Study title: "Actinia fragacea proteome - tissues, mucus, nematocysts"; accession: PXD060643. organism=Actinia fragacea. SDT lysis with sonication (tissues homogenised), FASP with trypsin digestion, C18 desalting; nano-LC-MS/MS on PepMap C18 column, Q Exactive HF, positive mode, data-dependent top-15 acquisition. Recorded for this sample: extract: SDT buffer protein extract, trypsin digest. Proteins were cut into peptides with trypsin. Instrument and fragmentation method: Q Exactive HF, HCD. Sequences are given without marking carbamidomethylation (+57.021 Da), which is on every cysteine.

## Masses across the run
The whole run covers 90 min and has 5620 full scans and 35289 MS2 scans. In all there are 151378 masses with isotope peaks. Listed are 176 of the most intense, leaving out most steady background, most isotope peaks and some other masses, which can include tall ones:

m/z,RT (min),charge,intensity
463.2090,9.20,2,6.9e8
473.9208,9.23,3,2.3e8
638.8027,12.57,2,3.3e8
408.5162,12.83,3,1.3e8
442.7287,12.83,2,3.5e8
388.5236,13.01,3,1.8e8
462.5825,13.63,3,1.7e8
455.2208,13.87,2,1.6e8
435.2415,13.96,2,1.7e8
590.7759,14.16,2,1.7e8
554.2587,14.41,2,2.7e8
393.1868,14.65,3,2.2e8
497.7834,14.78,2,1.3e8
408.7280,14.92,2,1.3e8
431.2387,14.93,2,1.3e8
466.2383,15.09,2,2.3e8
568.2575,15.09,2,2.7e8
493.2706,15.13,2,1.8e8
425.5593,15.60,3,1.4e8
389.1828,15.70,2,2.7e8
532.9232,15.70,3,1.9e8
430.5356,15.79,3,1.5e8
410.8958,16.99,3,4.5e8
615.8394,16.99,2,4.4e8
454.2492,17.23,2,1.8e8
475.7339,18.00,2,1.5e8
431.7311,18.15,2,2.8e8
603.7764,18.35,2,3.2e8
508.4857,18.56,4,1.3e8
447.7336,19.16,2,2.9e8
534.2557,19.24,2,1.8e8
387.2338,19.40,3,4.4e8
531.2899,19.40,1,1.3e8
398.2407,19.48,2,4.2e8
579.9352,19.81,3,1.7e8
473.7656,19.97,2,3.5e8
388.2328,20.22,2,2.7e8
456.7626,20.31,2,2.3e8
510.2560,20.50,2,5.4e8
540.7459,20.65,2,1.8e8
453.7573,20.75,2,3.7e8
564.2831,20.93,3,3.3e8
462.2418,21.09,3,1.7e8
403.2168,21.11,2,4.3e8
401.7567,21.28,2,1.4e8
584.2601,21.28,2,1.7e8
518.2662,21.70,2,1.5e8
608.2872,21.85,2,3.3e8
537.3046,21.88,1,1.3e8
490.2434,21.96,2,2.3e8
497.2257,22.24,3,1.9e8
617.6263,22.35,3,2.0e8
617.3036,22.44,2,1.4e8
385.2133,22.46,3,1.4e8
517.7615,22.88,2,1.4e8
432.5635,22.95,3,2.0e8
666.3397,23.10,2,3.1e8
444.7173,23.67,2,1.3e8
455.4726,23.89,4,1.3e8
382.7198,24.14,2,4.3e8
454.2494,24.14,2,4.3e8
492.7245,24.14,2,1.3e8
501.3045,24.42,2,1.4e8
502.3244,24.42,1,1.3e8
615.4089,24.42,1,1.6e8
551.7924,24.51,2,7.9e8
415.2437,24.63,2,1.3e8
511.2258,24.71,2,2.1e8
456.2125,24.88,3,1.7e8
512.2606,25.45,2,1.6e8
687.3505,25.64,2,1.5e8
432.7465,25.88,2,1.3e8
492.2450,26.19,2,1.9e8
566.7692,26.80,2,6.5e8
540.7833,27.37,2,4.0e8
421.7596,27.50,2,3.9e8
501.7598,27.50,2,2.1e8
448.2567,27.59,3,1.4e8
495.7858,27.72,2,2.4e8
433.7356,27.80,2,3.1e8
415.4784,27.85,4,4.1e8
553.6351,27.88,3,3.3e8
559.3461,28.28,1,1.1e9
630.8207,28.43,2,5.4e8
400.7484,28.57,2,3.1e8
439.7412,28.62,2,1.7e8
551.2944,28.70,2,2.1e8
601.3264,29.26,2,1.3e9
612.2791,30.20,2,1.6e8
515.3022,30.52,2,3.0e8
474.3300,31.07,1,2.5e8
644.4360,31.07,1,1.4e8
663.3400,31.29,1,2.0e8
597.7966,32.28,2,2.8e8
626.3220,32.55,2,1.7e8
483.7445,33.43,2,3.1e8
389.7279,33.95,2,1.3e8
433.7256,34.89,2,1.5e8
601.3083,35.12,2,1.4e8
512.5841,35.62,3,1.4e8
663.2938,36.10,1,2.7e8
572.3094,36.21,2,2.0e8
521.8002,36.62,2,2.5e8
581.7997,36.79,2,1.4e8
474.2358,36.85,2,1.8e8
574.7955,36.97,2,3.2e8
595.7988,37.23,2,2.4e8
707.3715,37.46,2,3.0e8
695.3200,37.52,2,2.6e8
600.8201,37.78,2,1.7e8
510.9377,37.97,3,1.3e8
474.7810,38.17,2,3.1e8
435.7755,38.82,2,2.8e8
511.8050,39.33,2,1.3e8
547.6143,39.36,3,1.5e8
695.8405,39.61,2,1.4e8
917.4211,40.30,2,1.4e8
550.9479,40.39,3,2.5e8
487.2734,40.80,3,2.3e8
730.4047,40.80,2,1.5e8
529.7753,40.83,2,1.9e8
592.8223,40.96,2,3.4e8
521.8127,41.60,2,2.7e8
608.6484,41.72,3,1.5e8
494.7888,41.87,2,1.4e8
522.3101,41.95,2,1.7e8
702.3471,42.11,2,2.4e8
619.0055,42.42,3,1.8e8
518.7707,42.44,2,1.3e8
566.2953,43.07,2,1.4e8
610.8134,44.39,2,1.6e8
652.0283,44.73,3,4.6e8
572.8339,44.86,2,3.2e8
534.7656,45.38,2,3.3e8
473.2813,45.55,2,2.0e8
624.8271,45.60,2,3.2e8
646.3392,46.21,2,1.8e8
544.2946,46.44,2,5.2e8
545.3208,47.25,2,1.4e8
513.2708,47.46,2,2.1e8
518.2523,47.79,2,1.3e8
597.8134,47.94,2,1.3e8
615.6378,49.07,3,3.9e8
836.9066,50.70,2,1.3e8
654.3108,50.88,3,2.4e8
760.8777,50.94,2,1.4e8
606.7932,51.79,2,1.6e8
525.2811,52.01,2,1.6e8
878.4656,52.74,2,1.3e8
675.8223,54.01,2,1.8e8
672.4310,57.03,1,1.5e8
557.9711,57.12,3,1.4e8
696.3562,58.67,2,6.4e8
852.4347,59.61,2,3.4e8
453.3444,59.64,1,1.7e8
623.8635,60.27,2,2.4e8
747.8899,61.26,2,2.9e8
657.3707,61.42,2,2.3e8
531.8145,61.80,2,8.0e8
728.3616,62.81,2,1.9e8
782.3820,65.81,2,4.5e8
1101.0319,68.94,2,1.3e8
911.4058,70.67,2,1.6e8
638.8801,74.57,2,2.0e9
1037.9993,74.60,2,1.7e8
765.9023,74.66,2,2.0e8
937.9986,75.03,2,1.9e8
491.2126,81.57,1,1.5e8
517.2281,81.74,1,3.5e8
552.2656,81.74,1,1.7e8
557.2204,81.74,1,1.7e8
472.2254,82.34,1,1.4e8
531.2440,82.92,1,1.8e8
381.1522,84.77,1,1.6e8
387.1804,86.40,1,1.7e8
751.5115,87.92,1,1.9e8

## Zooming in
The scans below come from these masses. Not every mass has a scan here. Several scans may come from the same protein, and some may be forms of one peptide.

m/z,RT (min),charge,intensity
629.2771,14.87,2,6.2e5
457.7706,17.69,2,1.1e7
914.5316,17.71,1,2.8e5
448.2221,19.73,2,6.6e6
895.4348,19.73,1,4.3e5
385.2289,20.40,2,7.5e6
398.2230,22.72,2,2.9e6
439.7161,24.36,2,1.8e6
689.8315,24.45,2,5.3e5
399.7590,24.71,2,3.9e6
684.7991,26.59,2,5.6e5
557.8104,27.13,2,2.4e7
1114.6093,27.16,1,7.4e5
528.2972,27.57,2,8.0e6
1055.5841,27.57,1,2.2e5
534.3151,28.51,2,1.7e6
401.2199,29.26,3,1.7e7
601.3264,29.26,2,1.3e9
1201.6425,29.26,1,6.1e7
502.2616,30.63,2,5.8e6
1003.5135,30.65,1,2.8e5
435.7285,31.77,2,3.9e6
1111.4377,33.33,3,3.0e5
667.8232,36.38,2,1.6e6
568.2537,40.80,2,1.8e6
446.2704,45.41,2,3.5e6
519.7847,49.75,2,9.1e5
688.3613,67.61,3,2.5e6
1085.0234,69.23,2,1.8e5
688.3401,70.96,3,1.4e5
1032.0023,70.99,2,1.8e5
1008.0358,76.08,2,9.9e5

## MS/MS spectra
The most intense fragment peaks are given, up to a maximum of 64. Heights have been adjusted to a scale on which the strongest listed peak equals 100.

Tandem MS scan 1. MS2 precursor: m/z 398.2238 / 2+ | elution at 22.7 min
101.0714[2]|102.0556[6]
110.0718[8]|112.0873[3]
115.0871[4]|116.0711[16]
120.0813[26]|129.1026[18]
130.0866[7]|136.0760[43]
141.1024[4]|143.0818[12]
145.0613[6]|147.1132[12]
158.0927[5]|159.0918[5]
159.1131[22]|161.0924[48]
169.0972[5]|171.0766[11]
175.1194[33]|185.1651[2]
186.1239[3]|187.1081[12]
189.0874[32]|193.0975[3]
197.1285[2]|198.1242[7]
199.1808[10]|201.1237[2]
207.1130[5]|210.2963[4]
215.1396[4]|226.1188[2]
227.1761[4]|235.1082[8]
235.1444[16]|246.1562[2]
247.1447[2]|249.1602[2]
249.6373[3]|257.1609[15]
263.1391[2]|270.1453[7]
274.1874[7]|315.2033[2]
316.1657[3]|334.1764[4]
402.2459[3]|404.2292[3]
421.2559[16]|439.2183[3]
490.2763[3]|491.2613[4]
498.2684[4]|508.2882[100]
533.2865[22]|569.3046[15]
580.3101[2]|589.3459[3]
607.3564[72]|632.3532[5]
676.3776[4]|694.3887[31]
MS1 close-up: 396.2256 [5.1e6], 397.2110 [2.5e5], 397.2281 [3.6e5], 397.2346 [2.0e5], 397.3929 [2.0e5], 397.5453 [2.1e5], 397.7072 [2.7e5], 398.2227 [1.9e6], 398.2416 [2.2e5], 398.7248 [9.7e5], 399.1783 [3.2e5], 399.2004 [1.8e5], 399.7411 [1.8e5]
Peptide: TSVSFVR (confidence 0.99)
Annotation: 508.2882 (y4), 607.3564 (y5), 161.0924 (a2), 175.1194 (y1), 189.0874 (b2), 694.3887 (y6), 120.0813 (immonium F), 159.1131 (int(SV-CO)), 421.2559 (y3), 257.1609 (y2-NH3), 187.1081 (int(SV)), 171.0766 (b2-H2O), 235.1082 (int(SF)), 274.1874 (y2), 270.1453 (b3-H2O), 169.0972 (int(SV-H2O)), 158.0927 (y1-NH3), 207.1130 (int(SF-CO)), 676.3776 (y6-H2O), 334.1764 (int(VSF)), 491.2613 (y4-NH3), 404.2292 (y3-NH3), 316.1657 (int(VSF-H2O)), 112.0873 (immonium R-NH3), 589.3459 (y5-H2O), 490.2763 (y4-H2O), 247.1447 (int(FV))

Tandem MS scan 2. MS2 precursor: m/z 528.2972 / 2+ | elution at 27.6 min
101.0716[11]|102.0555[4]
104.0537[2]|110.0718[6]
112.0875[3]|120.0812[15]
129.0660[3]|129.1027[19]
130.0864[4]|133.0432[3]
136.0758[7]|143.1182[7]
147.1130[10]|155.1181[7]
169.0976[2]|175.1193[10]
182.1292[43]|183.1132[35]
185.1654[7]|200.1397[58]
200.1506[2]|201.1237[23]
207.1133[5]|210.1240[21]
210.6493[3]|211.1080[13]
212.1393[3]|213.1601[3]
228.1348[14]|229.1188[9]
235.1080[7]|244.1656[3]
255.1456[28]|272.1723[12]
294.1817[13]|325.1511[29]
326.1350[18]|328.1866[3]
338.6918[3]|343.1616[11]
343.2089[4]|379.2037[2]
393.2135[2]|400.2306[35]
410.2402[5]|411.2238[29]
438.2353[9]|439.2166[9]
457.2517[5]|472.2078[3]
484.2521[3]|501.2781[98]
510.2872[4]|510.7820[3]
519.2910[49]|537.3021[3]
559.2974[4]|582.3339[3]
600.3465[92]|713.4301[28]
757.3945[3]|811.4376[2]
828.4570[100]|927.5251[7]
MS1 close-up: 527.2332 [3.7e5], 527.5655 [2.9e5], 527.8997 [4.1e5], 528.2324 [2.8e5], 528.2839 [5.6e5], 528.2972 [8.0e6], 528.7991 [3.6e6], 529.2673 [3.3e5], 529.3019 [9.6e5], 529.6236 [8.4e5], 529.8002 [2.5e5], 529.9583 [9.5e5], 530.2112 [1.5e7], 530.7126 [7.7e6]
Peptide: QVDIVTGAPR (confidence 0.99)
Annotation: 828.4570 (y8), 501.2781 (y5), 600.3465 (y6), 200.1397 (a2), 519.2910 (precursor-H2O 2+), 183.1132 (int(VT-H2O)), 400.2306 (y4), 325.1511 (b3-H2O), 713.4301 (y7), 255.1456 (y2-NH3), 201.1237 (int(VT)), 210.1240 (b2-H2O), 326.1350 (b3-NH3), 228.1348 (b2), 211.1080 (b2-NH3), 272.1723 (y2), 343.1616 (b3), 101.0716 (a1), 175.1193 (y1), 439.2166 (b4-NH3), 229.1188 (int(DI)), 438.2353 (b4-H2O), 927.5251 (y9), 185.1654 (int(IV-CO)), 343.2089 (y3), 129.0660 (int(GA)), 537.3021 (b5-H2O), 484.2521 (y5-NH3), 582.3339 (y6-H2O), 213.1601 (int(IV)), 328.1866 (int(VDI)), 112.0875 (immonium R-NH3), 169.0976 (int(AP)), 811.4376 (y8-NH3)

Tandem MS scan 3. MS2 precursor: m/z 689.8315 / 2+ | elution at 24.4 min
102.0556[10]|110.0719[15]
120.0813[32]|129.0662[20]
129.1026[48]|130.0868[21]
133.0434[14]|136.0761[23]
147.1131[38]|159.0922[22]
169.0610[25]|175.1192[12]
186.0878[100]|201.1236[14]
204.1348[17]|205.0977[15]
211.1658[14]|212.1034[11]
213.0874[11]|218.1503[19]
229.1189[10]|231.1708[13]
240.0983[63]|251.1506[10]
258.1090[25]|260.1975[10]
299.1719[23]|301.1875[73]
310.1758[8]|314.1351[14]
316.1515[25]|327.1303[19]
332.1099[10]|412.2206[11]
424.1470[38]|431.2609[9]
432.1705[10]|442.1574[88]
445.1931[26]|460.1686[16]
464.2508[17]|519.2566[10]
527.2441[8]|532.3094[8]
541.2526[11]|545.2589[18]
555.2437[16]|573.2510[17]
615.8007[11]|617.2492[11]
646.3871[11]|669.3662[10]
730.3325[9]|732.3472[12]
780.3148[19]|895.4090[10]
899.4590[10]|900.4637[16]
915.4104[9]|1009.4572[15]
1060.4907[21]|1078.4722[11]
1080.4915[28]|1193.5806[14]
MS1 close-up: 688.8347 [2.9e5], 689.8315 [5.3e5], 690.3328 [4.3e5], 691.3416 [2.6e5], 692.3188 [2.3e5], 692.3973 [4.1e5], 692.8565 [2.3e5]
Peptide: GQIANYHMYPGK (confidence 0.99)
Annotation: 186.0878 (b2), 301.1875 (y3), 129.1026 (y1-H2O), 147.1131 (y1), 1080.4915 (y9), 169.0610 (b2-NH3), 299.1719 (b3), 136.0761 (immonium Y), 130.0868 (y1-NH3), 464.2508 (y4), 204.1348 (y2), 110.0719 (immonium H), 1009.4572 (y8), 1193.5806 (y10), 732.3472 (y6), 1078.4722 (b9), 895.4090 (y7), 432.1705 (int(YHM)), 915.4104 (b8)

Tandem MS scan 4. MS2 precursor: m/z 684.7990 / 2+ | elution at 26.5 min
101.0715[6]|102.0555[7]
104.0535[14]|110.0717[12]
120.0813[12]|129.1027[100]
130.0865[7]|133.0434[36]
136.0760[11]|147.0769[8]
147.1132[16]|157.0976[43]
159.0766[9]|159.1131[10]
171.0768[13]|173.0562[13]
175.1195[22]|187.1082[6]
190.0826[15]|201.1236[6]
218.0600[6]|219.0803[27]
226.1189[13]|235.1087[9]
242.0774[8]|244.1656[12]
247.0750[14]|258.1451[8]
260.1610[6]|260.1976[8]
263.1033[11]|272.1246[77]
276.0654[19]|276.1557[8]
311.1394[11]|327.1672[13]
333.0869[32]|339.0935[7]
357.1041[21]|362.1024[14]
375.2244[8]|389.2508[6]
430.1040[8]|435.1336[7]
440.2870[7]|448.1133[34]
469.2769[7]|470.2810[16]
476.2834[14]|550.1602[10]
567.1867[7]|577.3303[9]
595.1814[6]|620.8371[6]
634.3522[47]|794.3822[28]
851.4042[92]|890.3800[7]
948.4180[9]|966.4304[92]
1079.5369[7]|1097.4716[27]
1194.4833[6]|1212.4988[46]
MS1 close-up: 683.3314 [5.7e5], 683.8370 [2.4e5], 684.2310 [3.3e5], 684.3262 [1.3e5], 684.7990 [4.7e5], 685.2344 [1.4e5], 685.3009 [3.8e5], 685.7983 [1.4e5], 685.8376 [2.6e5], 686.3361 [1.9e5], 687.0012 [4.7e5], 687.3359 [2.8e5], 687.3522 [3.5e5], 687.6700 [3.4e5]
Peptide: GVDMDGCGTSTIR (confidence 0.99)
Annotation: 129.1027 (a2), 851.4042 (y8), 966.4304 (y9), 272.1246 (b3), 634.3522 (y6), 1212.4988 (y11), 157.0976 (b2), 133.0434 (immonium C(cam)), 333.0869 (int(DGC)), 794.3822 (y7), 219.0803 (int(DM-CO)), 1097.4716 (y10), 175.1195 (y1), 476.2834 (y4), 247.0750 (int(DM)), 362.1024 (int(DMD)), 104.0535 (immonium M), 173.0562 (int(DG)), 159.0766 (int(GT)), 948.4180 (y9-H2O), 577.3303 (y5), 1194.4833 (b12), 218.0600 (int(GC)), 389.2508 (y3)

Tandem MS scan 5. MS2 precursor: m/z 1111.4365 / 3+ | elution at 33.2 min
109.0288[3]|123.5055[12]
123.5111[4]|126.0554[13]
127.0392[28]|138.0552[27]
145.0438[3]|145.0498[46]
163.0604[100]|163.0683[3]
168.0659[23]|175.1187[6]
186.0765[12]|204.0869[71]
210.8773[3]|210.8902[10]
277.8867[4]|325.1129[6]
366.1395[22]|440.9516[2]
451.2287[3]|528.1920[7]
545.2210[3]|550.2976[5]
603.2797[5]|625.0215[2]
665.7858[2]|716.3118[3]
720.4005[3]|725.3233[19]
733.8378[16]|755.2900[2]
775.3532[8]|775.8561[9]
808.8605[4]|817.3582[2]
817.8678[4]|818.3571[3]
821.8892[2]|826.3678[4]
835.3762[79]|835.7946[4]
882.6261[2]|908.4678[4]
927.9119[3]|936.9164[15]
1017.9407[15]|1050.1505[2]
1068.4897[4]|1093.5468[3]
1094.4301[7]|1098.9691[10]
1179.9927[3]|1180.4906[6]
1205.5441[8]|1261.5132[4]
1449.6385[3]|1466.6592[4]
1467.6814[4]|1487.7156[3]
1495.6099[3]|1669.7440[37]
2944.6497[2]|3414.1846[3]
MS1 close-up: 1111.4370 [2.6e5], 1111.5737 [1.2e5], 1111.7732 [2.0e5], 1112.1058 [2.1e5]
Peptide: FN[+1864.6342]HCGMAVVFER as its M+1 isotope (confidence 0.90)
Annotation: 835.3762 (Y1 2+), 204.0869 (ox HexNAc), 1669.7440 (Y1), 138.0552 (ox HexNAc fragment), 168.0659 (ox HexNAc-2H2O), 366.1395 (ox HexHexNAc), 733.8378 (Y0 2+), 936.9164 (Y2 2+), 1017.9407 (Y3 2+), 186.0765 (ox HexNAc-H2O), 1098.9691 (Y4 2+), 1205.5441 (y10), 528.1920 (ox Hex2HexNAc), 1180.4906 (Y5 2+ isotope), 175.1187 (y1), 603.2797 (y10 2+), 550.2976 (y4), 1068.4897 (y9), 1466.6592 (Y0), 908.4678 (y8), 1179.9927 (Y5 2+), 720.4005 (y6), 451.2287 (y3)

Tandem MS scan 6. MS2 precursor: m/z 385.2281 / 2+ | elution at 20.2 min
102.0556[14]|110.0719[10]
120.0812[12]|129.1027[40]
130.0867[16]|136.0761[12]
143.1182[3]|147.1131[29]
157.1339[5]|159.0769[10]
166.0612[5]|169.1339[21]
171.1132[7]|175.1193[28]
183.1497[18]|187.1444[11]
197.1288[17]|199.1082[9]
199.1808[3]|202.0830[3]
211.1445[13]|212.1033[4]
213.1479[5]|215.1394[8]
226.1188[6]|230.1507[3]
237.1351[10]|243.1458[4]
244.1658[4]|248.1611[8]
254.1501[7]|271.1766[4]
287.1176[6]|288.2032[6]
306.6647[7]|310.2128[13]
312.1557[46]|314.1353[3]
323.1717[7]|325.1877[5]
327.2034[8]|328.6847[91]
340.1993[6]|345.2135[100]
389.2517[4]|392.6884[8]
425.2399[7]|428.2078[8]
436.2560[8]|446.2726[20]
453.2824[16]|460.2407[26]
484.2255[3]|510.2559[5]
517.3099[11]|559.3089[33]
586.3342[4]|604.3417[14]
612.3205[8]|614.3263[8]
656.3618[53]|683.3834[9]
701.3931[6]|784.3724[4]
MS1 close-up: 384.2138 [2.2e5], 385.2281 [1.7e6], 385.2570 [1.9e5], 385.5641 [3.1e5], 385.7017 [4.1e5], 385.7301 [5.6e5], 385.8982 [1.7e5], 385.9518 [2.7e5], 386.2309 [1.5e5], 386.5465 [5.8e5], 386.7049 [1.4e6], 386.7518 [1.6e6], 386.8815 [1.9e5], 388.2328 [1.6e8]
Peptide: LPVDPTK (confidence 0.99)
Annotation: 345.2135 (y3), 328.6847 (y6 2+), 656.3618 (y6), 312.1557 (int(PVD)), 129.1027 (y1-H2O), 559.3089 (y5), 147.1131 (y1), 460.2407 (y4), 169.1339 (int(PV-CO)), 183.1497 (a2), 197.1288 (int(PV)), 130.0867 (y1-NH3), 211.1445 (b2), 310.2128 (b3), 199.1082 (int(PT)), 248.1611 (y2), 327.2034 (y3-H2O), 171.1132 (int(PT-CO)), 425.2399 (b4), 510.2559 (int(PVDPT)), 230.1507 (y2-H2O), 314.1353 (int(DPT))

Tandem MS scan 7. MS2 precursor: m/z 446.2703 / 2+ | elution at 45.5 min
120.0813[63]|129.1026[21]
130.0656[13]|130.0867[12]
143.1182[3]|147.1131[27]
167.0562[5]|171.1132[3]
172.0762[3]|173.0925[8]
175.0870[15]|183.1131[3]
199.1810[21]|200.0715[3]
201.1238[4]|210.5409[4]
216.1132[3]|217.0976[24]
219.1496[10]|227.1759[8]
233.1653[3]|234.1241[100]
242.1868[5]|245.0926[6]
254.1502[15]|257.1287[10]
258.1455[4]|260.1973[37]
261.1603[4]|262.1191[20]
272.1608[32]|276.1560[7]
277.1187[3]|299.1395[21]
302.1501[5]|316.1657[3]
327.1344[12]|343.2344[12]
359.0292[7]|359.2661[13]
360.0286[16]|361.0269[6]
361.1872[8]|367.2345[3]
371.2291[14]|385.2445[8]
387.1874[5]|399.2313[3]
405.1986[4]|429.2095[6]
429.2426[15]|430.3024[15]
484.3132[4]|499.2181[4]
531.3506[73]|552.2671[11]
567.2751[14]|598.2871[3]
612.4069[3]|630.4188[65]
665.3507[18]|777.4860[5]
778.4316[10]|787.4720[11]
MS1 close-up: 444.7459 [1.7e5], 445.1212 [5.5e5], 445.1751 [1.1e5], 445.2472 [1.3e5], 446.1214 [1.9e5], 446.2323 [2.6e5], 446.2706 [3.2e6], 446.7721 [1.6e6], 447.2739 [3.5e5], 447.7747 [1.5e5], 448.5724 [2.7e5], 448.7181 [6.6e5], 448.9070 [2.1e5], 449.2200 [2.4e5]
Peptide: NFVTAVLK (confidence 0.99)
Annotation: 234.1241 (a2), 531.3506 (y5), 630.4188 (y6), 120.0813 (immonium F), 260.1973 (y2), 272.1608 (int(VTA)), 147.1131 (y1), 129.1026 (y1-H2O), 262.1191 (b2), 430.3024 (y4), 254.1502 (int(VTA-H2O)), 371.2291 (int(VTAV)), 359.2661 (y3), 130.0867 (y1-NH3), 173.0925 (int(TA)), 361.1872 (b3), 385.2445 (int(TAVL)), 245.0926 (b2-NH3), 242.1868 (y2-H2O), 777.4860 (y7), 201.1238 (int(VT)), 183.1131 (int(VT-H2O)), 171.1132 (int(AV)), 612.4069 (y6-H2O), 143.1182 (int(AV-CO))

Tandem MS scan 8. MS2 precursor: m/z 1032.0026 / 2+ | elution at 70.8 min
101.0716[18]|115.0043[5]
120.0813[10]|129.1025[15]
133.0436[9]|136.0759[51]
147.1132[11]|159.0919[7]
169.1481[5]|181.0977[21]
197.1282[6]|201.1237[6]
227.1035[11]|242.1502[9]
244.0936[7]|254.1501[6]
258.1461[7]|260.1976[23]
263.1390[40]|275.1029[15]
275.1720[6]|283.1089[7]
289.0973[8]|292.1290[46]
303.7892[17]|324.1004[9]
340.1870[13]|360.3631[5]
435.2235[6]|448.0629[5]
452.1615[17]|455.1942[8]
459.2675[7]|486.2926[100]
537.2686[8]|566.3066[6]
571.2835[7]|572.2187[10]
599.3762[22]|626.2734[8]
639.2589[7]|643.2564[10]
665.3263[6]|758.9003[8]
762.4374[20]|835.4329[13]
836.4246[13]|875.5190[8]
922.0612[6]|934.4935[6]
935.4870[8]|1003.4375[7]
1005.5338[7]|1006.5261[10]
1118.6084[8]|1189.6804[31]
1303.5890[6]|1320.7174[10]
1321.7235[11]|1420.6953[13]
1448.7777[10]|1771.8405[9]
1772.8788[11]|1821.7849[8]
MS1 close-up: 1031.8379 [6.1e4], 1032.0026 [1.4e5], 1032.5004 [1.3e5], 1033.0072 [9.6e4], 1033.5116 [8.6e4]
Peptide: YQYCQMGVSALYLPEIK (confidence 0.99)
Annotation: 486.2926 (y4), 136.0759 (immonium Y), 292.1290 (b2), 1189.6804 (y11), 260.1976 (y2), 599.3762 (y5), 762.4374 (y6), 101.0716 (immonium Q), 452.1615 (int(QYC)), 275.1029 (b2-NH3), 129.1025 (y1-H2O), 340.1870 (int(LPE)), 147.1132 (y1), 227.1035 (int(PE)), 1321.7235 (y12 isotope), 1320.7174 (y12), 1448.7777 (y13), 133.0436 (immonium C(cam)), 324.1004 (int(YC)), 875.5190 (y7), 455.1942 (b3), 289.0973 (int(CQ)), 258.1461 (int(VSA)), 435.2235 (int(SALY))

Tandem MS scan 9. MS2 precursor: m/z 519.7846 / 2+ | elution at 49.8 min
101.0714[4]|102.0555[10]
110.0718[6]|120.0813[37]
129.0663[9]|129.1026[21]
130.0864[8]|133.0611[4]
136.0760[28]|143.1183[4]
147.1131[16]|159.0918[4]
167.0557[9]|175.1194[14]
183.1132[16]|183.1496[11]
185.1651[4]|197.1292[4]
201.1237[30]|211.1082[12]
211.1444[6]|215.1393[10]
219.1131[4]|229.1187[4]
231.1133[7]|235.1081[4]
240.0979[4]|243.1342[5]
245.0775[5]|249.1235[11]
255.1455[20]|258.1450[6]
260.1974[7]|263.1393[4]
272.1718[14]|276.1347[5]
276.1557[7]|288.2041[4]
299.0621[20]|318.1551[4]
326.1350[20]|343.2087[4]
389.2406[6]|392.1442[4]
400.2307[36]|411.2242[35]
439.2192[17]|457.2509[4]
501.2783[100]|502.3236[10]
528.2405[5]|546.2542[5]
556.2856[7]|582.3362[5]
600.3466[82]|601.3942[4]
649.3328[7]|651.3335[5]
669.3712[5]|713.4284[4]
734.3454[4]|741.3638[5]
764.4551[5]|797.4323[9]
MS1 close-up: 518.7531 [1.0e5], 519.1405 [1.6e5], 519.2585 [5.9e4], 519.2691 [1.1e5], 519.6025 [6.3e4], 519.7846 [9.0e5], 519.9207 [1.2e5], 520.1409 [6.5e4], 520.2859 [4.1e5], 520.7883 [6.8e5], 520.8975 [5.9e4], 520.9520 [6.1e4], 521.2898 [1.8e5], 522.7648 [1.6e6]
Compared with scan 2, this peptide measures about 17.03 Da lighter. The peaks in common include scan 2's y1, y2, y3, y4, y5, y6 and y7. Moved by the same mass: scan 2's b2 to 211.1082, b3 to 326.1350.
Peptide: [-17.0265]-QVDIVTGAPR (confidence 0.99)
Annotation: 501.2783 (y5), 600.3466 (y6), 400.2307 (y4), 411.2242 (a4), 201.1237 (int(VT)), 255.1455 (y2-NH3), 326.1350 (b3), 439.2192 (b4), 183.1132 (a2), 272.1718 (y2), 175.1194 (y1), 211.1082 (b2), 129.0663 (int(GA)), 258.1450 (int(VTG)), 582.3362 (y6-H2O), 229.1187 (int(DI)), 101.0714 (immonium Q), 343.2087 (y3), 713.4284 (y7)

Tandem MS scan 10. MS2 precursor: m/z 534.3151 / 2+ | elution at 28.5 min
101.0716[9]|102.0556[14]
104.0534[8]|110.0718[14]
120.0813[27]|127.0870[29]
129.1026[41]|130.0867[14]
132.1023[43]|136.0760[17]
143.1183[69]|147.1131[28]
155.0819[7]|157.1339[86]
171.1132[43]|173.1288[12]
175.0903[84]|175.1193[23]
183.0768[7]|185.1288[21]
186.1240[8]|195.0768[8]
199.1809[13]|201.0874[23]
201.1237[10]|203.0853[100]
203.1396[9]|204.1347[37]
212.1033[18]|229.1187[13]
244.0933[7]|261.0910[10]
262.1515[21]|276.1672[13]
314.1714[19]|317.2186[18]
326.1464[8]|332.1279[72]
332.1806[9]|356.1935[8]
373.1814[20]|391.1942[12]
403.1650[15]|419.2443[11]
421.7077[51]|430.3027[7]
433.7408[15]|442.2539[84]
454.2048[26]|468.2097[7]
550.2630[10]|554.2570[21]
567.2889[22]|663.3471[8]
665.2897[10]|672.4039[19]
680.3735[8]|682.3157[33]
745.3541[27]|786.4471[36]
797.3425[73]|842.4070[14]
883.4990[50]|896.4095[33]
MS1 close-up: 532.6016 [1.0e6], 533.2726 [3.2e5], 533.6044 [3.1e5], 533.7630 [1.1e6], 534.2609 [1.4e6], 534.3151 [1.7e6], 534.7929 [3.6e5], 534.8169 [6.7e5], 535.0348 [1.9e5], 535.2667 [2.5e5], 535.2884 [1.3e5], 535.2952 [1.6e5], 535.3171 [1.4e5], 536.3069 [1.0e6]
Peptide: AIPNNQILGK (confidence 0.99)
Annotation: 157.1339 (a2), 442.2539 (y8 2+), 883.4990 (y8), 129.1026 (y1-H2O), 204.1347 (y2), 786.4471 (y7), 147.1131 (y1), 454.2048 (int(PNNQ)), 567.2889 (int(PNNQI)), 185.1288 (b2), 672.4039 (y6), 317.2186 (y3), 433.7408 (y8-NH3 2+), 130.0867 (y1-NH3), 101.0716 (immonium Q), 356.1935 (int(NQI)), 680.3735 (int(PNNQIL)), 326.1464 (int(PNN)), 186.1240 (y2-H2O), 430.3027 (y4)

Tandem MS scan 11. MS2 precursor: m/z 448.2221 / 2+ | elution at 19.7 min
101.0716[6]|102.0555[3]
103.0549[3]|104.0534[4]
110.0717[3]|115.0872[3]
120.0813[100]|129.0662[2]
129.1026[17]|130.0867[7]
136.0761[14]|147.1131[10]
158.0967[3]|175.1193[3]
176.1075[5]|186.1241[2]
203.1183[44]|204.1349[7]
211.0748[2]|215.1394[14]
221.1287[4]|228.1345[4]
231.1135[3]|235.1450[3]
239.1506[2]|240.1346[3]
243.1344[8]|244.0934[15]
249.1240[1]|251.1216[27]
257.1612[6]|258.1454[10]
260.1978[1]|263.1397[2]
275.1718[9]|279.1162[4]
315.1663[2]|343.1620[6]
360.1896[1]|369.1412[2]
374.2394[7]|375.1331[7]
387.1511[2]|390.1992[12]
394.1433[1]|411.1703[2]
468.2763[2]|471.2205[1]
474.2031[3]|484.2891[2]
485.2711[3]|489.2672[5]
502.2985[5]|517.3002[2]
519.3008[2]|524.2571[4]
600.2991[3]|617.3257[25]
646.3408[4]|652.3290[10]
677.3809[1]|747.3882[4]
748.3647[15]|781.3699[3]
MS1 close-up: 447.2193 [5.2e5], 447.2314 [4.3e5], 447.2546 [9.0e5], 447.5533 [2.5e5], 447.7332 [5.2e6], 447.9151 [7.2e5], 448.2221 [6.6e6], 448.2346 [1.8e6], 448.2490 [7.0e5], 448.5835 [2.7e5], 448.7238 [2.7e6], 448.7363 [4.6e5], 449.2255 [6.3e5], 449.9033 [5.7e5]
Peptide: FMDQNIK (confidence 0.99)
Annotation: 120.0813 (immonium F), 251.1216 (a2), 617.3257 (y5), 129.1026 (y1-H2O), 244.0934 (int(DQ)), 748.3647 (y6), 147.1131 (y1), 374.2394 (y3), 375.1331 (int(MDQ)), 130.0867 (y1-NH3), 101.0716 (immonium Q), 502.2985 (y4), 228.1345 (int(NI)), 104.0534 (immonium M), 279.1162 (b2), 485.2711 (y4-NH3), 600.2991 (y5-NH3), 484.2891 (y4-H2O), 260.1978 (y2), 394.1433 (b3), 471.2205 (int(DQNI))

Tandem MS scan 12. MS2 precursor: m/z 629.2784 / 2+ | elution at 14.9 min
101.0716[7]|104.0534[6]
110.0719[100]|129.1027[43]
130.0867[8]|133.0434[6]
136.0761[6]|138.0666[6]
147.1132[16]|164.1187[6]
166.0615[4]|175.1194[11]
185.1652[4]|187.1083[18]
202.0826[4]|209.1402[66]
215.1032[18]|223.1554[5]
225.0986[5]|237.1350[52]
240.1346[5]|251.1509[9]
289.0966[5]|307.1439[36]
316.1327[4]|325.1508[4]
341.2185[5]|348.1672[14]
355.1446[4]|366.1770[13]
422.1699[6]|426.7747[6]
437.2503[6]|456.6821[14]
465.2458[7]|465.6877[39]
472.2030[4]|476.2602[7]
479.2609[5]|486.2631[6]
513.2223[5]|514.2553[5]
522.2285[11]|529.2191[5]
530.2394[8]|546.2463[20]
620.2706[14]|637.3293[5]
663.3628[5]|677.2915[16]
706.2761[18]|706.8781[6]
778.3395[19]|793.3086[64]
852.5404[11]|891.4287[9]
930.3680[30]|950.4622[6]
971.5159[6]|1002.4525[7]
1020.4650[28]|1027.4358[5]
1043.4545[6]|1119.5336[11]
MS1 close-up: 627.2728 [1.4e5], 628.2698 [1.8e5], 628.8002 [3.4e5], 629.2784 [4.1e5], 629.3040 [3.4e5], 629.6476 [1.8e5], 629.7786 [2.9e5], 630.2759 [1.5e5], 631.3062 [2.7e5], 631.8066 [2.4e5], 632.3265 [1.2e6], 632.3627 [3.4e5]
Peptide: DVLHSCPNCR (confidence 0.99)
Annotation: 110.0719 (immonium H), 793.3086 (y6), 465.6877 (y7 2+), 930.3680 (y7), 546.2463 (y4), 706.2761 (y5), 215.1032 (b2), 187.1083 (a2), 620.2706 (precursor-H2O 2+), 456.6821 (y7-H2O 2+), 175.1194 (y1), 522.2285 (y8 2+), 251.1509 (int(LH)), 465.2458 (b4), 437.2503 (a4), 133.0434 (immonium C(cam)), 1043.4545 (y8), 225.0986 (int(HS)), 223.1554 (int(LH-CO)), 513.2223 (y8-H2O 2+), 529.2191 (y4-NH3)
Apparently also in the isolation window: HVEITGPTDCK (2+), giving 147.1132 (y1), 237.1350 (b2), 307.1439 (y2), 366.1770 (b3), 422.1699 (y3), 479.2609 (b4), 637.3293 (b6), 677.2915 (y6), 778.3395 (y7), 891.4287 (y8), 950.4622 (b9), 1020.4650 (y9), 1119.5336 (y10)

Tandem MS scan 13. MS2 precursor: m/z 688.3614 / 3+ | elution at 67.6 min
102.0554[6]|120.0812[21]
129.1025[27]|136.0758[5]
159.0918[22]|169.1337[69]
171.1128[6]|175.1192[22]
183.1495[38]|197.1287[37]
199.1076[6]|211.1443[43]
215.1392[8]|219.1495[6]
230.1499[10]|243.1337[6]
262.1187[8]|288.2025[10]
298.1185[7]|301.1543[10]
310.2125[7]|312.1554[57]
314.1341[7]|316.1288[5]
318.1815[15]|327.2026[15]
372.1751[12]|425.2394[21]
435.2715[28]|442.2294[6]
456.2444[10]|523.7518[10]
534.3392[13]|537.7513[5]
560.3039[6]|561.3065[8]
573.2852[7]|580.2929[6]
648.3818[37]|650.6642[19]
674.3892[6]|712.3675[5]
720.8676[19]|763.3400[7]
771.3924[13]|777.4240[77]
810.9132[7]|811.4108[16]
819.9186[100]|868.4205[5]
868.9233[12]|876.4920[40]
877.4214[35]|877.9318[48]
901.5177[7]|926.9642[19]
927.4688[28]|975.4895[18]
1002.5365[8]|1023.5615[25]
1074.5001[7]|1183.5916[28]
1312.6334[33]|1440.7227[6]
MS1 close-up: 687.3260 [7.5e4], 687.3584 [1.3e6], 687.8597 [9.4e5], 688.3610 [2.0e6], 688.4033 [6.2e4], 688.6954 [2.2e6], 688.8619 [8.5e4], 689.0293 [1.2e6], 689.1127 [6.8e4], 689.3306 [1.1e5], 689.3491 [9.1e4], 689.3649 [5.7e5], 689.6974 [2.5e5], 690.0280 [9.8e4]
Relative to scan 6, this peptide measures about 1293.62 Da heavier. The peaks in common include scan 6's b2, b3 and b4. Moved by the same mass, divided by the ion's charge: scan 6's y1 to 1440.7227 (y11 here), y6 2+ to 975.4895 (y16 2+ here).
Peptide: LPVDPTKECFVENVFLR (confidence 0.99)
Annotation: 819.9186 (y13 2+), 777.4240 (y6), 169.1337 (int(PV-CO)), 312.1554 (int(PVD)), 211.1443 (b2), 876.4920 (y7), 183.1495 (a2), 197.1287 (int(PV)), 648.3818 (y5), 1312.6334 (y10), 435.2715 (y3), 927.4688 (y15 2+ isotope), 1183.5916 (y9), 1023.5615 (y8), 175.1192 (y1), 120.0812 (immonium F), 425.2394 (b4), 650.6642 (y16 3+), 720.8676 (y11 2+), 926.9642 (y15 2+), 975.4895 (y16 2+), 811.4108 (y13-NH3 2+), 327.2026 (int(PTK)), 534.3392 (y4), 771.3924 (y12 2+), 868.9233 (y14-NH3 2+), 456.2444 (int(PTKE)), 288.2025 (y2), 230.1499 (int(TK)), 310.2125 (b3), 810.9132 (y13-H2O 2+), 763.3400 (int(PTKECF)), 314.1341 (int(DPT)), 171.1128 (int(PT-CO)), 199.1076 (int(PT)), 102.0554 (immonium E), 1440.7227 (y11), 442.2294 (int(DPTK)), 868.4205 (y14-H2O 2+)

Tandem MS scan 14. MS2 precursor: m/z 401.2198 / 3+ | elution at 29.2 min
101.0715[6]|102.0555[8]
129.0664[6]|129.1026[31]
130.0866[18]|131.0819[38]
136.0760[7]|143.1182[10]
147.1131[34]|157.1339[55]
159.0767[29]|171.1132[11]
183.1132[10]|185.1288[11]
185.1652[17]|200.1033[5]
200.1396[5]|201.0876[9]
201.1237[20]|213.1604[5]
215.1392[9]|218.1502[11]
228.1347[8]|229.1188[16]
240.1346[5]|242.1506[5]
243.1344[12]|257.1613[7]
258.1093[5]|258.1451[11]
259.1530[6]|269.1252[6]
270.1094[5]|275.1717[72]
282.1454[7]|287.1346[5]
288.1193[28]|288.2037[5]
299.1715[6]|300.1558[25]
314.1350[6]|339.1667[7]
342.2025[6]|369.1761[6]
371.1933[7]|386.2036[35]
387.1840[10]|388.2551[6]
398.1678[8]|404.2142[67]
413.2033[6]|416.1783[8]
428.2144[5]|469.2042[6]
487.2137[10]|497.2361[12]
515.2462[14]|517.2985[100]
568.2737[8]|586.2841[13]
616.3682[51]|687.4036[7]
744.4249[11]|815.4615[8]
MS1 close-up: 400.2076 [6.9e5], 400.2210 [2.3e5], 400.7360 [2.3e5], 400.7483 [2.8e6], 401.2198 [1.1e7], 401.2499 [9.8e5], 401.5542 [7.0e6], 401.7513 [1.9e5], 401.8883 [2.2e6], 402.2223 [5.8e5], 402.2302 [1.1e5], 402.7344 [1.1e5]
Peptide: SAEVAGAVIEGAK (confidence 0.99)
Annotation: 517.2985 (y5), 275.1717 (y3), 404.2142 (y4), 616.3682 (y6), 131.0819 (a2), 386.2036 (y4-H2O), 147.1131 (y1), 129.1026 (y1-H2O), 159.0767 (b2), 288.1193 (b3), 300.1558 (int(AEV)), 201.1237 (y2-NH3), 130.0866 (y1-NH3), 185.1652 (int(VI-CO)), 229.1188 (int(EV)), 515.2462 (b6), 586.2841 (b7), 497.2361 (b6-H2O), 243.1344 (int(IE)), 218.1502 (y2), 744.4249 (y8), 258.1451 (y3-NH3), 171.1132 (int(VA)), 143.1182 (int(VA-CO)), 387.1840 (b4), 215.1392 (int(IE-CO)), 201.0876 (int(AE)), 228.1347 (int(VAG)), 102.0555 (immonium E), 815.4615 (y9), 568.2737 (b7-H2O), 257.1613 (y3-H2O), 282.1454 (int(AEV-H2O)), 687.4036 (y7), 371.1933 (int(AEVA)), 259.1530 (y5 2+), 129.0664 (int(AG)), 299.1715 (int(VAGA)), 101.0715 (int(AG-CO)), 342.2025 (int(VIE)), 369.1761 (b4-H2O), 213.1604 (int(VI)), 200.1396 (y2-H2O), 200.1033 (int(AGA)), 270.1094 (b3-H2O), 258.1093 (int(EGA))

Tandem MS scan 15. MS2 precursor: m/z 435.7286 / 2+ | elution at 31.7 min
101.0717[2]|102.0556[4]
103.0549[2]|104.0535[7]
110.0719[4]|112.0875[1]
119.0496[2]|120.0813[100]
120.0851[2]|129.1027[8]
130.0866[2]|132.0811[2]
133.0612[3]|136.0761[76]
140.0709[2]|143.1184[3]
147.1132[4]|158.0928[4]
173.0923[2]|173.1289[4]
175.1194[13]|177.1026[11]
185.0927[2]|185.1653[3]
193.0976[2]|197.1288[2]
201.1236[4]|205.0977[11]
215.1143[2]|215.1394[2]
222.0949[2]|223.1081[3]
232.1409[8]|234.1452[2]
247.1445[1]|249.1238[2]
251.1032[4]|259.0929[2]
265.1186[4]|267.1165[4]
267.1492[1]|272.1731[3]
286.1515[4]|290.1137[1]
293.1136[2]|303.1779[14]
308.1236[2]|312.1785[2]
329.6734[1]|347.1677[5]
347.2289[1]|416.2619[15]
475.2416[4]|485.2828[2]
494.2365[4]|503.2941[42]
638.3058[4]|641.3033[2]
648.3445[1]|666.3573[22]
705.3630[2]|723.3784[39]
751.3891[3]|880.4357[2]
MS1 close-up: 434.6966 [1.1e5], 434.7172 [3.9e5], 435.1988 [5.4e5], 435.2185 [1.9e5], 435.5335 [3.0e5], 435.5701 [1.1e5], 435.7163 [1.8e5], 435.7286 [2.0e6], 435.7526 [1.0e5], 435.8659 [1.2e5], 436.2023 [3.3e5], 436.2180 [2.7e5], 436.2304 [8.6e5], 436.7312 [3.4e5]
Peptide: FGYSIAGR (confidence 0.99)
Annotation: 120.0813 (immonium F), 136.0761 (immonium Y), 503.2941 (y5), 723.3784 (y7), 666.3573 (y6), 416.2619 (y4), 303.1779 (y3), 175.1194 (y1), 205.0977 (b2), 177.1026 (a2), 232.1409 (y2), 158.0928 (y1-NH3), 286.1515 (y3-NH3), 251.1032 (int(YS)), 201.1236 (int(SI)), 173.1289 (int(SI-CO)), 223.1081 (int(YS-CO)), 215.1143 (y2-NH3), 308.1236 (int(GYS)), 485.2828 (y5-H2O), 705.3630 (y7-H2O), 112.0875 (immonium R-NH3), 648.3445 (y6-H2O), 290.1137 (int(GYS-H2O))

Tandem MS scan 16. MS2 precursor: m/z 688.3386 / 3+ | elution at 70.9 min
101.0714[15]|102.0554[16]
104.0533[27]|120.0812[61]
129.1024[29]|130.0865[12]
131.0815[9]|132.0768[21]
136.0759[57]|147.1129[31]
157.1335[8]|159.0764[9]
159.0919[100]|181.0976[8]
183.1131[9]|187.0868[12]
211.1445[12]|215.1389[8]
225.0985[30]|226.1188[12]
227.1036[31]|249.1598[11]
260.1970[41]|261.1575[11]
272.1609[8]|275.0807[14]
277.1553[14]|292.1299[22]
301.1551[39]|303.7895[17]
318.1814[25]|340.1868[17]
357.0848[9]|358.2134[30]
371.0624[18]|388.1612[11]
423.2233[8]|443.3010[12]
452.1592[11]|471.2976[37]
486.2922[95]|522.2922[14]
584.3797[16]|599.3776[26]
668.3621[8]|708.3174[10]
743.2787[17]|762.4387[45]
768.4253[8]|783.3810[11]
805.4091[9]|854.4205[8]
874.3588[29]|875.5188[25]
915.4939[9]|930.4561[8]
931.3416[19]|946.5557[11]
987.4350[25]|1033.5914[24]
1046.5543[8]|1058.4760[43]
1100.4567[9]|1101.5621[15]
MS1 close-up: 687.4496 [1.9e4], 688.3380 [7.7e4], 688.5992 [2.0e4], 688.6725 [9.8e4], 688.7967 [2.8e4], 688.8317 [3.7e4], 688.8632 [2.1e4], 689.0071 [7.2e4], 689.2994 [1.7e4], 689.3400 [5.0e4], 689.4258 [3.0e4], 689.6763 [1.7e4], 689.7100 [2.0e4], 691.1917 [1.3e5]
The same neutral mass as scan 8, in a different charge state and at about the same time. The peaks in common include scan 8's b2, y1, y2, y4, y5, y6 and y7.
Peptide: YQYCQMGVSALYLPEIK (confidence 0.99)
Annotation: 486.2922 (y4), 136.0759 (immonium Y), 762.4387 (y6), 260.1970 (y2), 147.1129 (y1), 129.1024 (y1-H2O), 104.0533 (immonium M), 599.3776 (y5), 875.5188 (y7), 1033.5914 (y9), 292.1299 (b2), 931.3416 (b7), 743.2787 (b5), 340.1868 (int(LPE)), 102.0554 (immonium E), 101.0714 (immonium Q), 130.0865 (y1-NH3), 946.5557 (y8), 452.1592 (int(QYC)), 272.1609 (int(SAL))

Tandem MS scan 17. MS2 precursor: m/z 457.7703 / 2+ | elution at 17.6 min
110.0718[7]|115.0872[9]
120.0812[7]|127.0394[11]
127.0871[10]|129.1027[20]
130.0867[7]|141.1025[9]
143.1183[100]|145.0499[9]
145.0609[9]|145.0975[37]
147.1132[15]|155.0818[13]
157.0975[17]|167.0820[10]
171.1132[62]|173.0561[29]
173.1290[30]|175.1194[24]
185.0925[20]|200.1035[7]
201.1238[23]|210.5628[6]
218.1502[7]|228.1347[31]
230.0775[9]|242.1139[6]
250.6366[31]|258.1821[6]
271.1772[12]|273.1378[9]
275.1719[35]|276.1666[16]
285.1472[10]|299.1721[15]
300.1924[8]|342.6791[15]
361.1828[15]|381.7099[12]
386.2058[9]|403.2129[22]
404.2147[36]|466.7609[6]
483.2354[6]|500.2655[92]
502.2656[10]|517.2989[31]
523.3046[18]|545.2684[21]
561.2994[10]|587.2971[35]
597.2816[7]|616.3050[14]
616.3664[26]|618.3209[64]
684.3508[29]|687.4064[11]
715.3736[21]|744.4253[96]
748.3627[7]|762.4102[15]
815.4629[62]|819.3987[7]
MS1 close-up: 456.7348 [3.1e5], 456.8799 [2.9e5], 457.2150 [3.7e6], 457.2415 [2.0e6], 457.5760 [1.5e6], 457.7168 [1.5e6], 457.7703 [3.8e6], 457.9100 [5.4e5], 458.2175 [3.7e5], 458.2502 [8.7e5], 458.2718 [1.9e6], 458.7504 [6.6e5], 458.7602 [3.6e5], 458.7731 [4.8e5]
Relative to scan 14, this peptide measures about 287.11 Da lighter. Shared peaks include that scan's y2, y3, y4, y5, y6, y7, y8 and y9. Shifted by that mass: scan 14's b6 to 228.1347 (b3 here), b7 to 299.1721 (b4 here).
Peptide: VAGAVIEGAK (confidence 0.99)
Annotation: 143.1183 (a2), 744.4253 (y8), 815.4629 (y9), 171.1132 (b2), 404.2147 (y4), 275.1719 (y3), 517.2989 (y5), 250.6366 (y5-NH3 2+), 228.1347 (b3), 616.3664 (y6), 201.1238 (y2-NH3), 129.1027 (y1-H2O), 147.1132 (y1), 299.1721 (b4), 271.1772 (a4), 687.4064 (y7), 386.2058 (y4-H2O), 200.1035 (int(AGA)), 218.1502 (y2), 130.0867 (y1-NH3)

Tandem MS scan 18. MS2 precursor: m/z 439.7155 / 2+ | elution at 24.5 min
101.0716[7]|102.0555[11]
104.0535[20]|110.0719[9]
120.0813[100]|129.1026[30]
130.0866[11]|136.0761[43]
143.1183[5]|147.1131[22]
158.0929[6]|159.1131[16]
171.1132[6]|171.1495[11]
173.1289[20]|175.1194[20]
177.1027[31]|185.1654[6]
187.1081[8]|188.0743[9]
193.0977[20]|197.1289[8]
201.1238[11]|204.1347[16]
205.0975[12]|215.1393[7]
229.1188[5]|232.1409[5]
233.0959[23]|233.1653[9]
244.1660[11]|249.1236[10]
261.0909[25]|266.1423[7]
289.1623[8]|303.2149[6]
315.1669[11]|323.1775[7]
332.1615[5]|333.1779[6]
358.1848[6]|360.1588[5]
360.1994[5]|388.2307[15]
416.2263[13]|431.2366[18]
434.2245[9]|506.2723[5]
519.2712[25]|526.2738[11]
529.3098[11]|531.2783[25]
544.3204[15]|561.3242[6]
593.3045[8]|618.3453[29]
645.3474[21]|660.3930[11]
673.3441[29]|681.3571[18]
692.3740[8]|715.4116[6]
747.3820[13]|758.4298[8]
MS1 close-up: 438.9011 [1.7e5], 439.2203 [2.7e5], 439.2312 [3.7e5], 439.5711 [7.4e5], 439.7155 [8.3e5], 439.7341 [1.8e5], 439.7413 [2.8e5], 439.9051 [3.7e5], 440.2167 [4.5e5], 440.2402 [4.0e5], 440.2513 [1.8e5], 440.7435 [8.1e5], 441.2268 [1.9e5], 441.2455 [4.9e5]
Peptide: MEVMVGGR (confidence 0.99)
Annotation: 618.3453 (y6), 519.2712 (y5), 261.0909 (b2), 233.0959 (a2), 175.1194 (y1), 104.0535 (immonium M), 388.2307 (y4), 747.3820 (y7), 102.0555 (immonium E), 289.1623 (y3), 158.0929 (y1-NH3), 360.1588 (b3), 332.1615 (a3), 232.1409 (y2)

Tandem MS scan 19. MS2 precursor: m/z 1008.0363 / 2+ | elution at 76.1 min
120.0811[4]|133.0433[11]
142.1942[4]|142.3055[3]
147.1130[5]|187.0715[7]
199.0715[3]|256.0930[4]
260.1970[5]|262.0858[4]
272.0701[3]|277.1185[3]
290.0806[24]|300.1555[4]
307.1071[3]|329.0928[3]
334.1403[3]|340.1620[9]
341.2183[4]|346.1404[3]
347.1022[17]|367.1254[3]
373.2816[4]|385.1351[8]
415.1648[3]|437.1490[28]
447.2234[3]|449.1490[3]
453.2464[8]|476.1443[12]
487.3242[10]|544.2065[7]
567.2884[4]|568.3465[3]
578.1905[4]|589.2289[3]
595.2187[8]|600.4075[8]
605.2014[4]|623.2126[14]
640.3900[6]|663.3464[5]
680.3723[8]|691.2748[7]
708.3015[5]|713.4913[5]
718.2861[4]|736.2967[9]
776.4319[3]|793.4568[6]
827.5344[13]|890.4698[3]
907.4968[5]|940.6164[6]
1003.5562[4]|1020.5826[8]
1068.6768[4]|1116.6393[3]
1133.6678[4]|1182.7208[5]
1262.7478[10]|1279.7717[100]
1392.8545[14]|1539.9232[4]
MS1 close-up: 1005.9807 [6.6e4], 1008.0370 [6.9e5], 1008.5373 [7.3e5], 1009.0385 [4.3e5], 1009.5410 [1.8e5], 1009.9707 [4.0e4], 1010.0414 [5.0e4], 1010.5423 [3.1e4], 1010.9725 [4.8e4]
Peptide: GECEFLPNQINLLNLLK (confidence 0.99)
Annotation: 1279.7717 (y11), 437.1490 (int(CEF)), 290.0806 (int(EC)), 347.1022 (b3), 623.2126 (b5), 1392.8545 (y12), 827.5344 (y7), 476.1443 (b4), 133.0433 (immonium C(cam)), 487.3242 (y4), 1262.7478 (y11-NH3), 340.1620 (int(PNQ)), 736.2967 (b6), 595.2187 (a5), 680.3723 (int(PNQINL)), 453.2464 (int(LPNQ)), 600.4075 (y5), 187.0715 (b2), 940.6164 (y8), 640.3900 (y11 2+), 708.3015 (a6), 147.1130 (y1), 1182.7208 (y10), 713.4913 (y6), 260.1970 (y2), 605.2014 (b5-H2O), 1539.9232 (y13), 567.2884 (int(PNQIN)), 120.0811 (immonium F), 341.2183 (int(INL)), 373.2816 (y3), 1068.6768 (y9), 718.2861 (b6-H2O), 262.0858 (int(EC-CO)), 272.0701 (int(EC-H2O)), 277.1185 (int(EF)), 329.0928 (b3-H2O)

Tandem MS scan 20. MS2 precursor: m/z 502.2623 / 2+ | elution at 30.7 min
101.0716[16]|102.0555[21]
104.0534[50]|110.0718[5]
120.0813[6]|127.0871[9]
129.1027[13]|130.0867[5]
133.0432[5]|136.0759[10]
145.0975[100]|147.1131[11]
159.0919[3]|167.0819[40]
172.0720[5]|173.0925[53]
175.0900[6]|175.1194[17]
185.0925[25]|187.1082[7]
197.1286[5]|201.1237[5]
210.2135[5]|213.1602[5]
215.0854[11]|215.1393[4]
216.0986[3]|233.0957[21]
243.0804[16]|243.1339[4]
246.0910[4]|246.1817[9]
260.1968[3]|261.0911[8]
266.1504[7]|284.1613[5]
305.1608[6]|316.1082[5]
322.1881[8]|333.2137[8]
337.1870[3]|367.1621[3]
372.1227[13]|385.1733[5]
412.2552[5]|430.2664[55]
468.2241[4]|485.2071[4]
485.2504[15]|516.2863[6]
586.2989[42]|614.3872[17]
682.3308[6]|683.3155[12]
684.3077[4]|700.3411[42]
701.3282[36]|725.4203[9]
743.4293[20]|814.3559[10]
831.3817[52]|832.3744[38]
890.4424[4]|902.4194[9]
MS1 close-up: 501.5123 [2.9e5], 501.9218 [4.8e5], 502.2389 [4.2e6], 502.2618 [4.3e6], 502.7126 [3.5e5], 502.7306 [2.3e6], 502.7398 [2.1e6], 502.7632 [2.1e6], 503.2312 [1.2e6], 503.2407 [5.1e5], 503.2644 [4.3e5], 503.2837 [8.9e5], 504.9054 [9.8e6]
Peptide: EMELAPSVK (confidence 0.99)
Annotation: 430.2664 (y4), 104.0534 (immonium M), 102.0555 (a1), 233.0957 (a2), 743.4293 (y7), 614.3872 (y6), 243.0804 (b2-H2O), 372.1227 (b3-H2O), 129.1027 (y1-H2O), 147.1131 (y1), 725.4203 (y7-H2O), 246.1817 (y2), 333.2137 (y3), 261.0911 (b2), 266.1504 (int(PSV-H2O)), 284.1613 (int(PSV)), 412.2552 (y4-H2O), 130.0867 (y1-NH3), 485.2071 (b4-H2O)

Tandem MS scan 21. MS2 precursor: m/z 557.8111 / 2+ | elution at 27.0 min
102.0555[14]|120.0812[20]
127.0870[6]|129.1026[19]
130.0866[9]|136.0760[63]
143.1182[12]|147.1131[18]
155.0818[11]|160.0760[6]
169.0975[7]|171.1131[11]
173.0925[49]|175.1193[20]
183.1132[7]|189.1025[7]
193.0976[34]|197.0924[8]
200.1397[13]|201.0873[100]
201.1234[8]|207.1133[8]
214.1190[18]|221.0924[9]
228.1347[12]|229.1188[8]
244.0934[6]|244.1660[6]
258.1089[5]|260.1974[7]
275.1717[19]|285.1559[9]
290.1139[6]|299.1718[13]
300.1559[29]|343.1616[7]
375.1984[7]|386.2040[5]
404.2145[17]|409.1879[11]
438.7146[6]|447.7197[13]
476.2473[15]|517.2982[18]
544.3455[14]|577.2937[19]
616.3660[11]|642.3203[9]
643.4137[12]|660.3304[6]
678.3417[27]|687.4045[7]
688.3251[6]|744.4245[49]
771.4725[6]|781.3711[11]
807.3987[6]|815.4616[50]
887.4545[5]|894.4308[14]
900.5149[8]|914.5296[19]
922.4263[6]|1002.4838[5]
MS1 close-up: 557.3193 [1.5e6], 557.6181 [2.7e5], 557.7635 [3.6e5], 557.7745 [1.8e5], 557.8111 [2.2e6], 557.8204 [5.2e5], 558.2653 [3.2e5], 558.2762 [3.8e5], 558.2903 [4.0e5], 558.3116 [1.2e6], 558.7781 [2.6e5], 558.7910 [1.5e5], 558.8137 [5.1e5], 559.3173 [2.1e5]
Relative to scan 14, this peptide measures about 87.03 Da lighter. Recurring here: scan 14's y1, y3, y4, y5, y6, y7, y8 and y9. Moved by the same mass: that scan's b3 to 201.0873 (b2 here), b4 to 300.1559 (b3 here).
Peptide: AEVAGAVIEGAK (confidence 0.99)
Annotation: 201.0873 (b2), 815.4616 (y9), 744.4245 (y8), 173.0925 (a2), 300.1559 (b3), 275.1717 (y3), 129.1026 (y1-H2O), 914.5296 (y10), 517.2982 (y5), 147.1131 (y1), 404.2145 (y4), 102.0555 (immonium E), 200.1397 (y2-H2O), 299.1718 (int(VAGA)), 228.1347 (int(VAG)), 143.1182 (int(VA-CO)), 616.3660 (y6), 171.1131 (int(VA)), 130.0866 (y1-NH3), 229.1188 (int(EV)), 201.1234 (y2-NH3), 687.4045 (y7), 386.2040 (y4-H2O), 258.1089 (int(EGA))

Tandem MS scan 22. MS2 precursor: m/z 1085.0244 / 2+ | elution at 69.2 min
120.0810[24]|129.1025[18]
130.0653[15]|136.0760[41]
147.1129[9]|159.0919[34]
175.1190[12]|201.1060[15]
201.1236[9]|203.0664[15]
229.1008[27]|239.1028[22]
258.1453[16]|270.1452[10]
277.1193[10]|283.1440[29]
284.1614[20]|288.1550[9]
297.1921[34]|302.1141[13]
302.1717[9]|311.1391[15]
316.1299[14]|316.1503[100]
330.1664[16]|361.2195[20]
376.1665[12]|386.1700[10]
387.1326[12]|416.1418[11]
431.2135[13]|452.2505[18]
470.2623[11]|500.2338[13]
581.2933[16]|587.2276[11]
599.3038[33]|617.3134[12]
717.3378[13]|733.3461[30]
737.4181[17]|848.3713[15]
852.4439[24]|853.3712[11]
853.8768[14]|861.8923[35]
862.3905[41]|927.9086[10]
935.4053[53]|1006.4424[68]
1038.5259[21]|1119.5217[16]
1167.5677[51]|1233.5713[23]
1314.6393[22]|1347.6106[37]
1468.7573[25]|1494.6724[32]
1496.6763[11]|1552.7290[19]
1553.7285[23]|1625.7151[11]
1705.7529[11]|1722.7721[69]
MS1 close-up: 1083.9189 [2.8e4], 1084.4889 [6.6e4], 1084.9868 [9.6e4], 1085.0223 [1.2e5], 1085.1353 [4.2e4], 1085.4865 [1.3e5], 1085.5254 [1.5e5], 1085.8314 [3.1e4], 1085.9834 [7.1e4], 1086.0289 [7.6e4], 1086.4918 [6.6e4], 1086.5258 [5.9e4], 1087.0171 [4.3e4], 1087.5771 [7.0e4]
Peptide: TSLESVPAKPETIDWEFYG (confidence 0.90)
Annotation: 136.0760 (immonium Y), 159.0919 (immonium W), 599.3038 (b6-H2O), 1468.7573 (b14), 120.0810 (immonium F), 1553.7285 (y13 isotope), 239.1028 (y2), 284.1614 (b3-H2O), 1552.7290 (y13), 500.2338 (b5-H2O), 431.2135 (b4), 617.3134 (b6), 386.1700 (y3), 302.1717 (b3)

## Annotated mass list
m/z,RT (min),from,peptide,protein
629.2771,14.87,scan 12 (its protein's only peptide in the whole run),DVLHSCPNCR,Cell death-inducing p53-target protein 1 homolog (A0A6P8HUX7) (rests on one peptide)
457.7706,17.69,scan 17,VAGAVIEGAK,DELTA-actitoxin-Afr1b (P0DUW8)
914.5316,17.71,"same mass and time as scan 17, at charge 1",VAGAVIEGAK,DELTA-actitoxin-Afr1b (P0DUW8)
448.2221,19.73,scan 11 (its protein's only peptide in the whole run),FMDQNIK,"Isoleucine--tRNA ligase, cytoplasmic (A0A6P8GZZ4) (rests on one peptide)"
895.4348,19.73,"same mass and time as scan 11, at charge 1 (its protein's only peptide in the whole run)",FMDQNIK,"Isoleucine--tRNA ligase, cytoplasmic (A0A6P8GZZ4) (rests on one peptide)"
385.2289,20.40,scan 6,LPVDPTK,Integrin alpha-6-like isoform X1 (A0A6P8IBG7)
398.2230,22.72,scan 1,TSVSFVR,Integrin alpha-6-like isoform X1 (A0A6P8IBG7)
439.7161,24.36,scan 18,MEVMVGGR,Integrin alpha-6-like isoform X1 (A0A6P8IBG7)
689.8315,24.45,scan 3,GQIANYHMYPGK,Integrin alpha-6-like isoform X1 (A0A6P8IBG7)
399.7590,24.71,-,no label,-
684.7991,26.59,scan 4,GVDMDGCGTSTIR,(S)-3-amino-2-methylpropionate transaminase (A0A6P8IM98)
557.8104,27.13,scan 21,AEVAGAVIEGAK,DELTA-actitoxin-Afr1b (P0DUW8)
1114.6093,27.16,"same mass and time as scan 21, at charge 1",AEVAGAVIEGAK,DELTA-actitoxin-Afr1b (P0DUW8)
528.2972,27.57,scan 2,QVDIVTGAPR,Integrin alpha-6-like isoform X1 (A0A6P8IBG7)
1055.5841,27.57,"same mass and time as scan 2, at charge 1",QVDIVTGAPR,Integrin alpha-6-like isoform X1 (A0A6P8IBG7)
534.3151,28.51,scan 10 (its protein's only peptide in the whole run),AIPNNQILGK,Endothelial differentiation-related factor 1-like (A0A6P8H9T0) (rests on one peptide)
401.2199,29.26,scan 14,SAEVAGAVIEGAK,DELTA-actitoxin-Afr1b (P0DUW8)
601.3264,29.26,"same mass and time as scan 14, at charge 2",SAEVAGAVIEGAK,DELTA-actitoxin-Afr1b (P0DUW8)
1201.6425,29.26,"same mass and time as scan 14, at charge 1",SAEVAGAVIEGAK,DELTA-actitoxin-Afr1b (P0DUW8)
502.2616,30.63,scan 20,EMELAPSVK,Integrin alpha-6-like isoform X1 (A0A6P8IBG7)
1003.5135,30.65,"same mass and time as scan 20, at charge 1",EMELAPSVK,Integrin alpha-6-like isoform X1 (A0A6P8IBG7)
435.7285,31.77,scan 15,FGYSIAGR,Integrin alpha-6-like isoform X1 (A0A6P8IBG7)
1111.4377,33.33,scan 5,FN[+1864.6342]HCGMAVVFER as its M+1 isotope,Integrin alpha-6-like isoform X1 (A0A6P8IBG7)
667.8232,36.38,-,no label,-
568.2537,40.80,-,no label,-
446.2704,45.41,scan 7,NFVTAVLK,Integrin alpha-6-like isoform X1 (A0A6P8IBG7)
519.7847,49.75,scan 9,[-17.0265]-QVDIVTGAPR,Integrin alpha-6-like isoform X1 (A0A6P8IBG7)
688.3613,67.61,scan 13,LPVDPTKECFVENVFLR,Integrin alpha-6-like isoform X1 (A0A6P8IBG7)
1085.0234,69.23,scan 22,TSLESVPAKPETIDWEFYG,"ATP synthase subunit d, mitochondrial (A0A6P8ILQ7)"
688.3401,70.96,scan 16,YQYCQMGVSALYLPEIK,Integrin alpha-6-like isoform X1 (A0A6P8IBG7)
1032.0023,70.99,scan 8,YQYCQMGVSALYLPEIK,Integrin alpha-6-like isoform X1 (A0A6P8IBG7)
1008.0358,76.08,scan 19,GECEFLPNQINLLNLLK,Integrin alpha-6-like isoform X1 (A0A6P8IBG7)

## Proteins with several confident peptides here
- Scans 1, 2, 3, 5, 6, 7, 8, 9, 13, 15, 16, 18, 19 and 20: 12 peptides of Integrin alpha-6-like isoform X1 (LOC116297962, A0A6P8IBG7, Actinia tenebrosa). These scans cover residues 157-168, 211-227, 280-301, 379-387, 454-461, 585-601, 648-655, 880-904 and 1009-1015 of its 1100 residues.
- Scans 14, 17 and 21: 3 peptides of DELTA-actitoxin-Afr1b (P0DUW8, Actinia fragacea). These scans cover residues 1-13 of its 20 residues.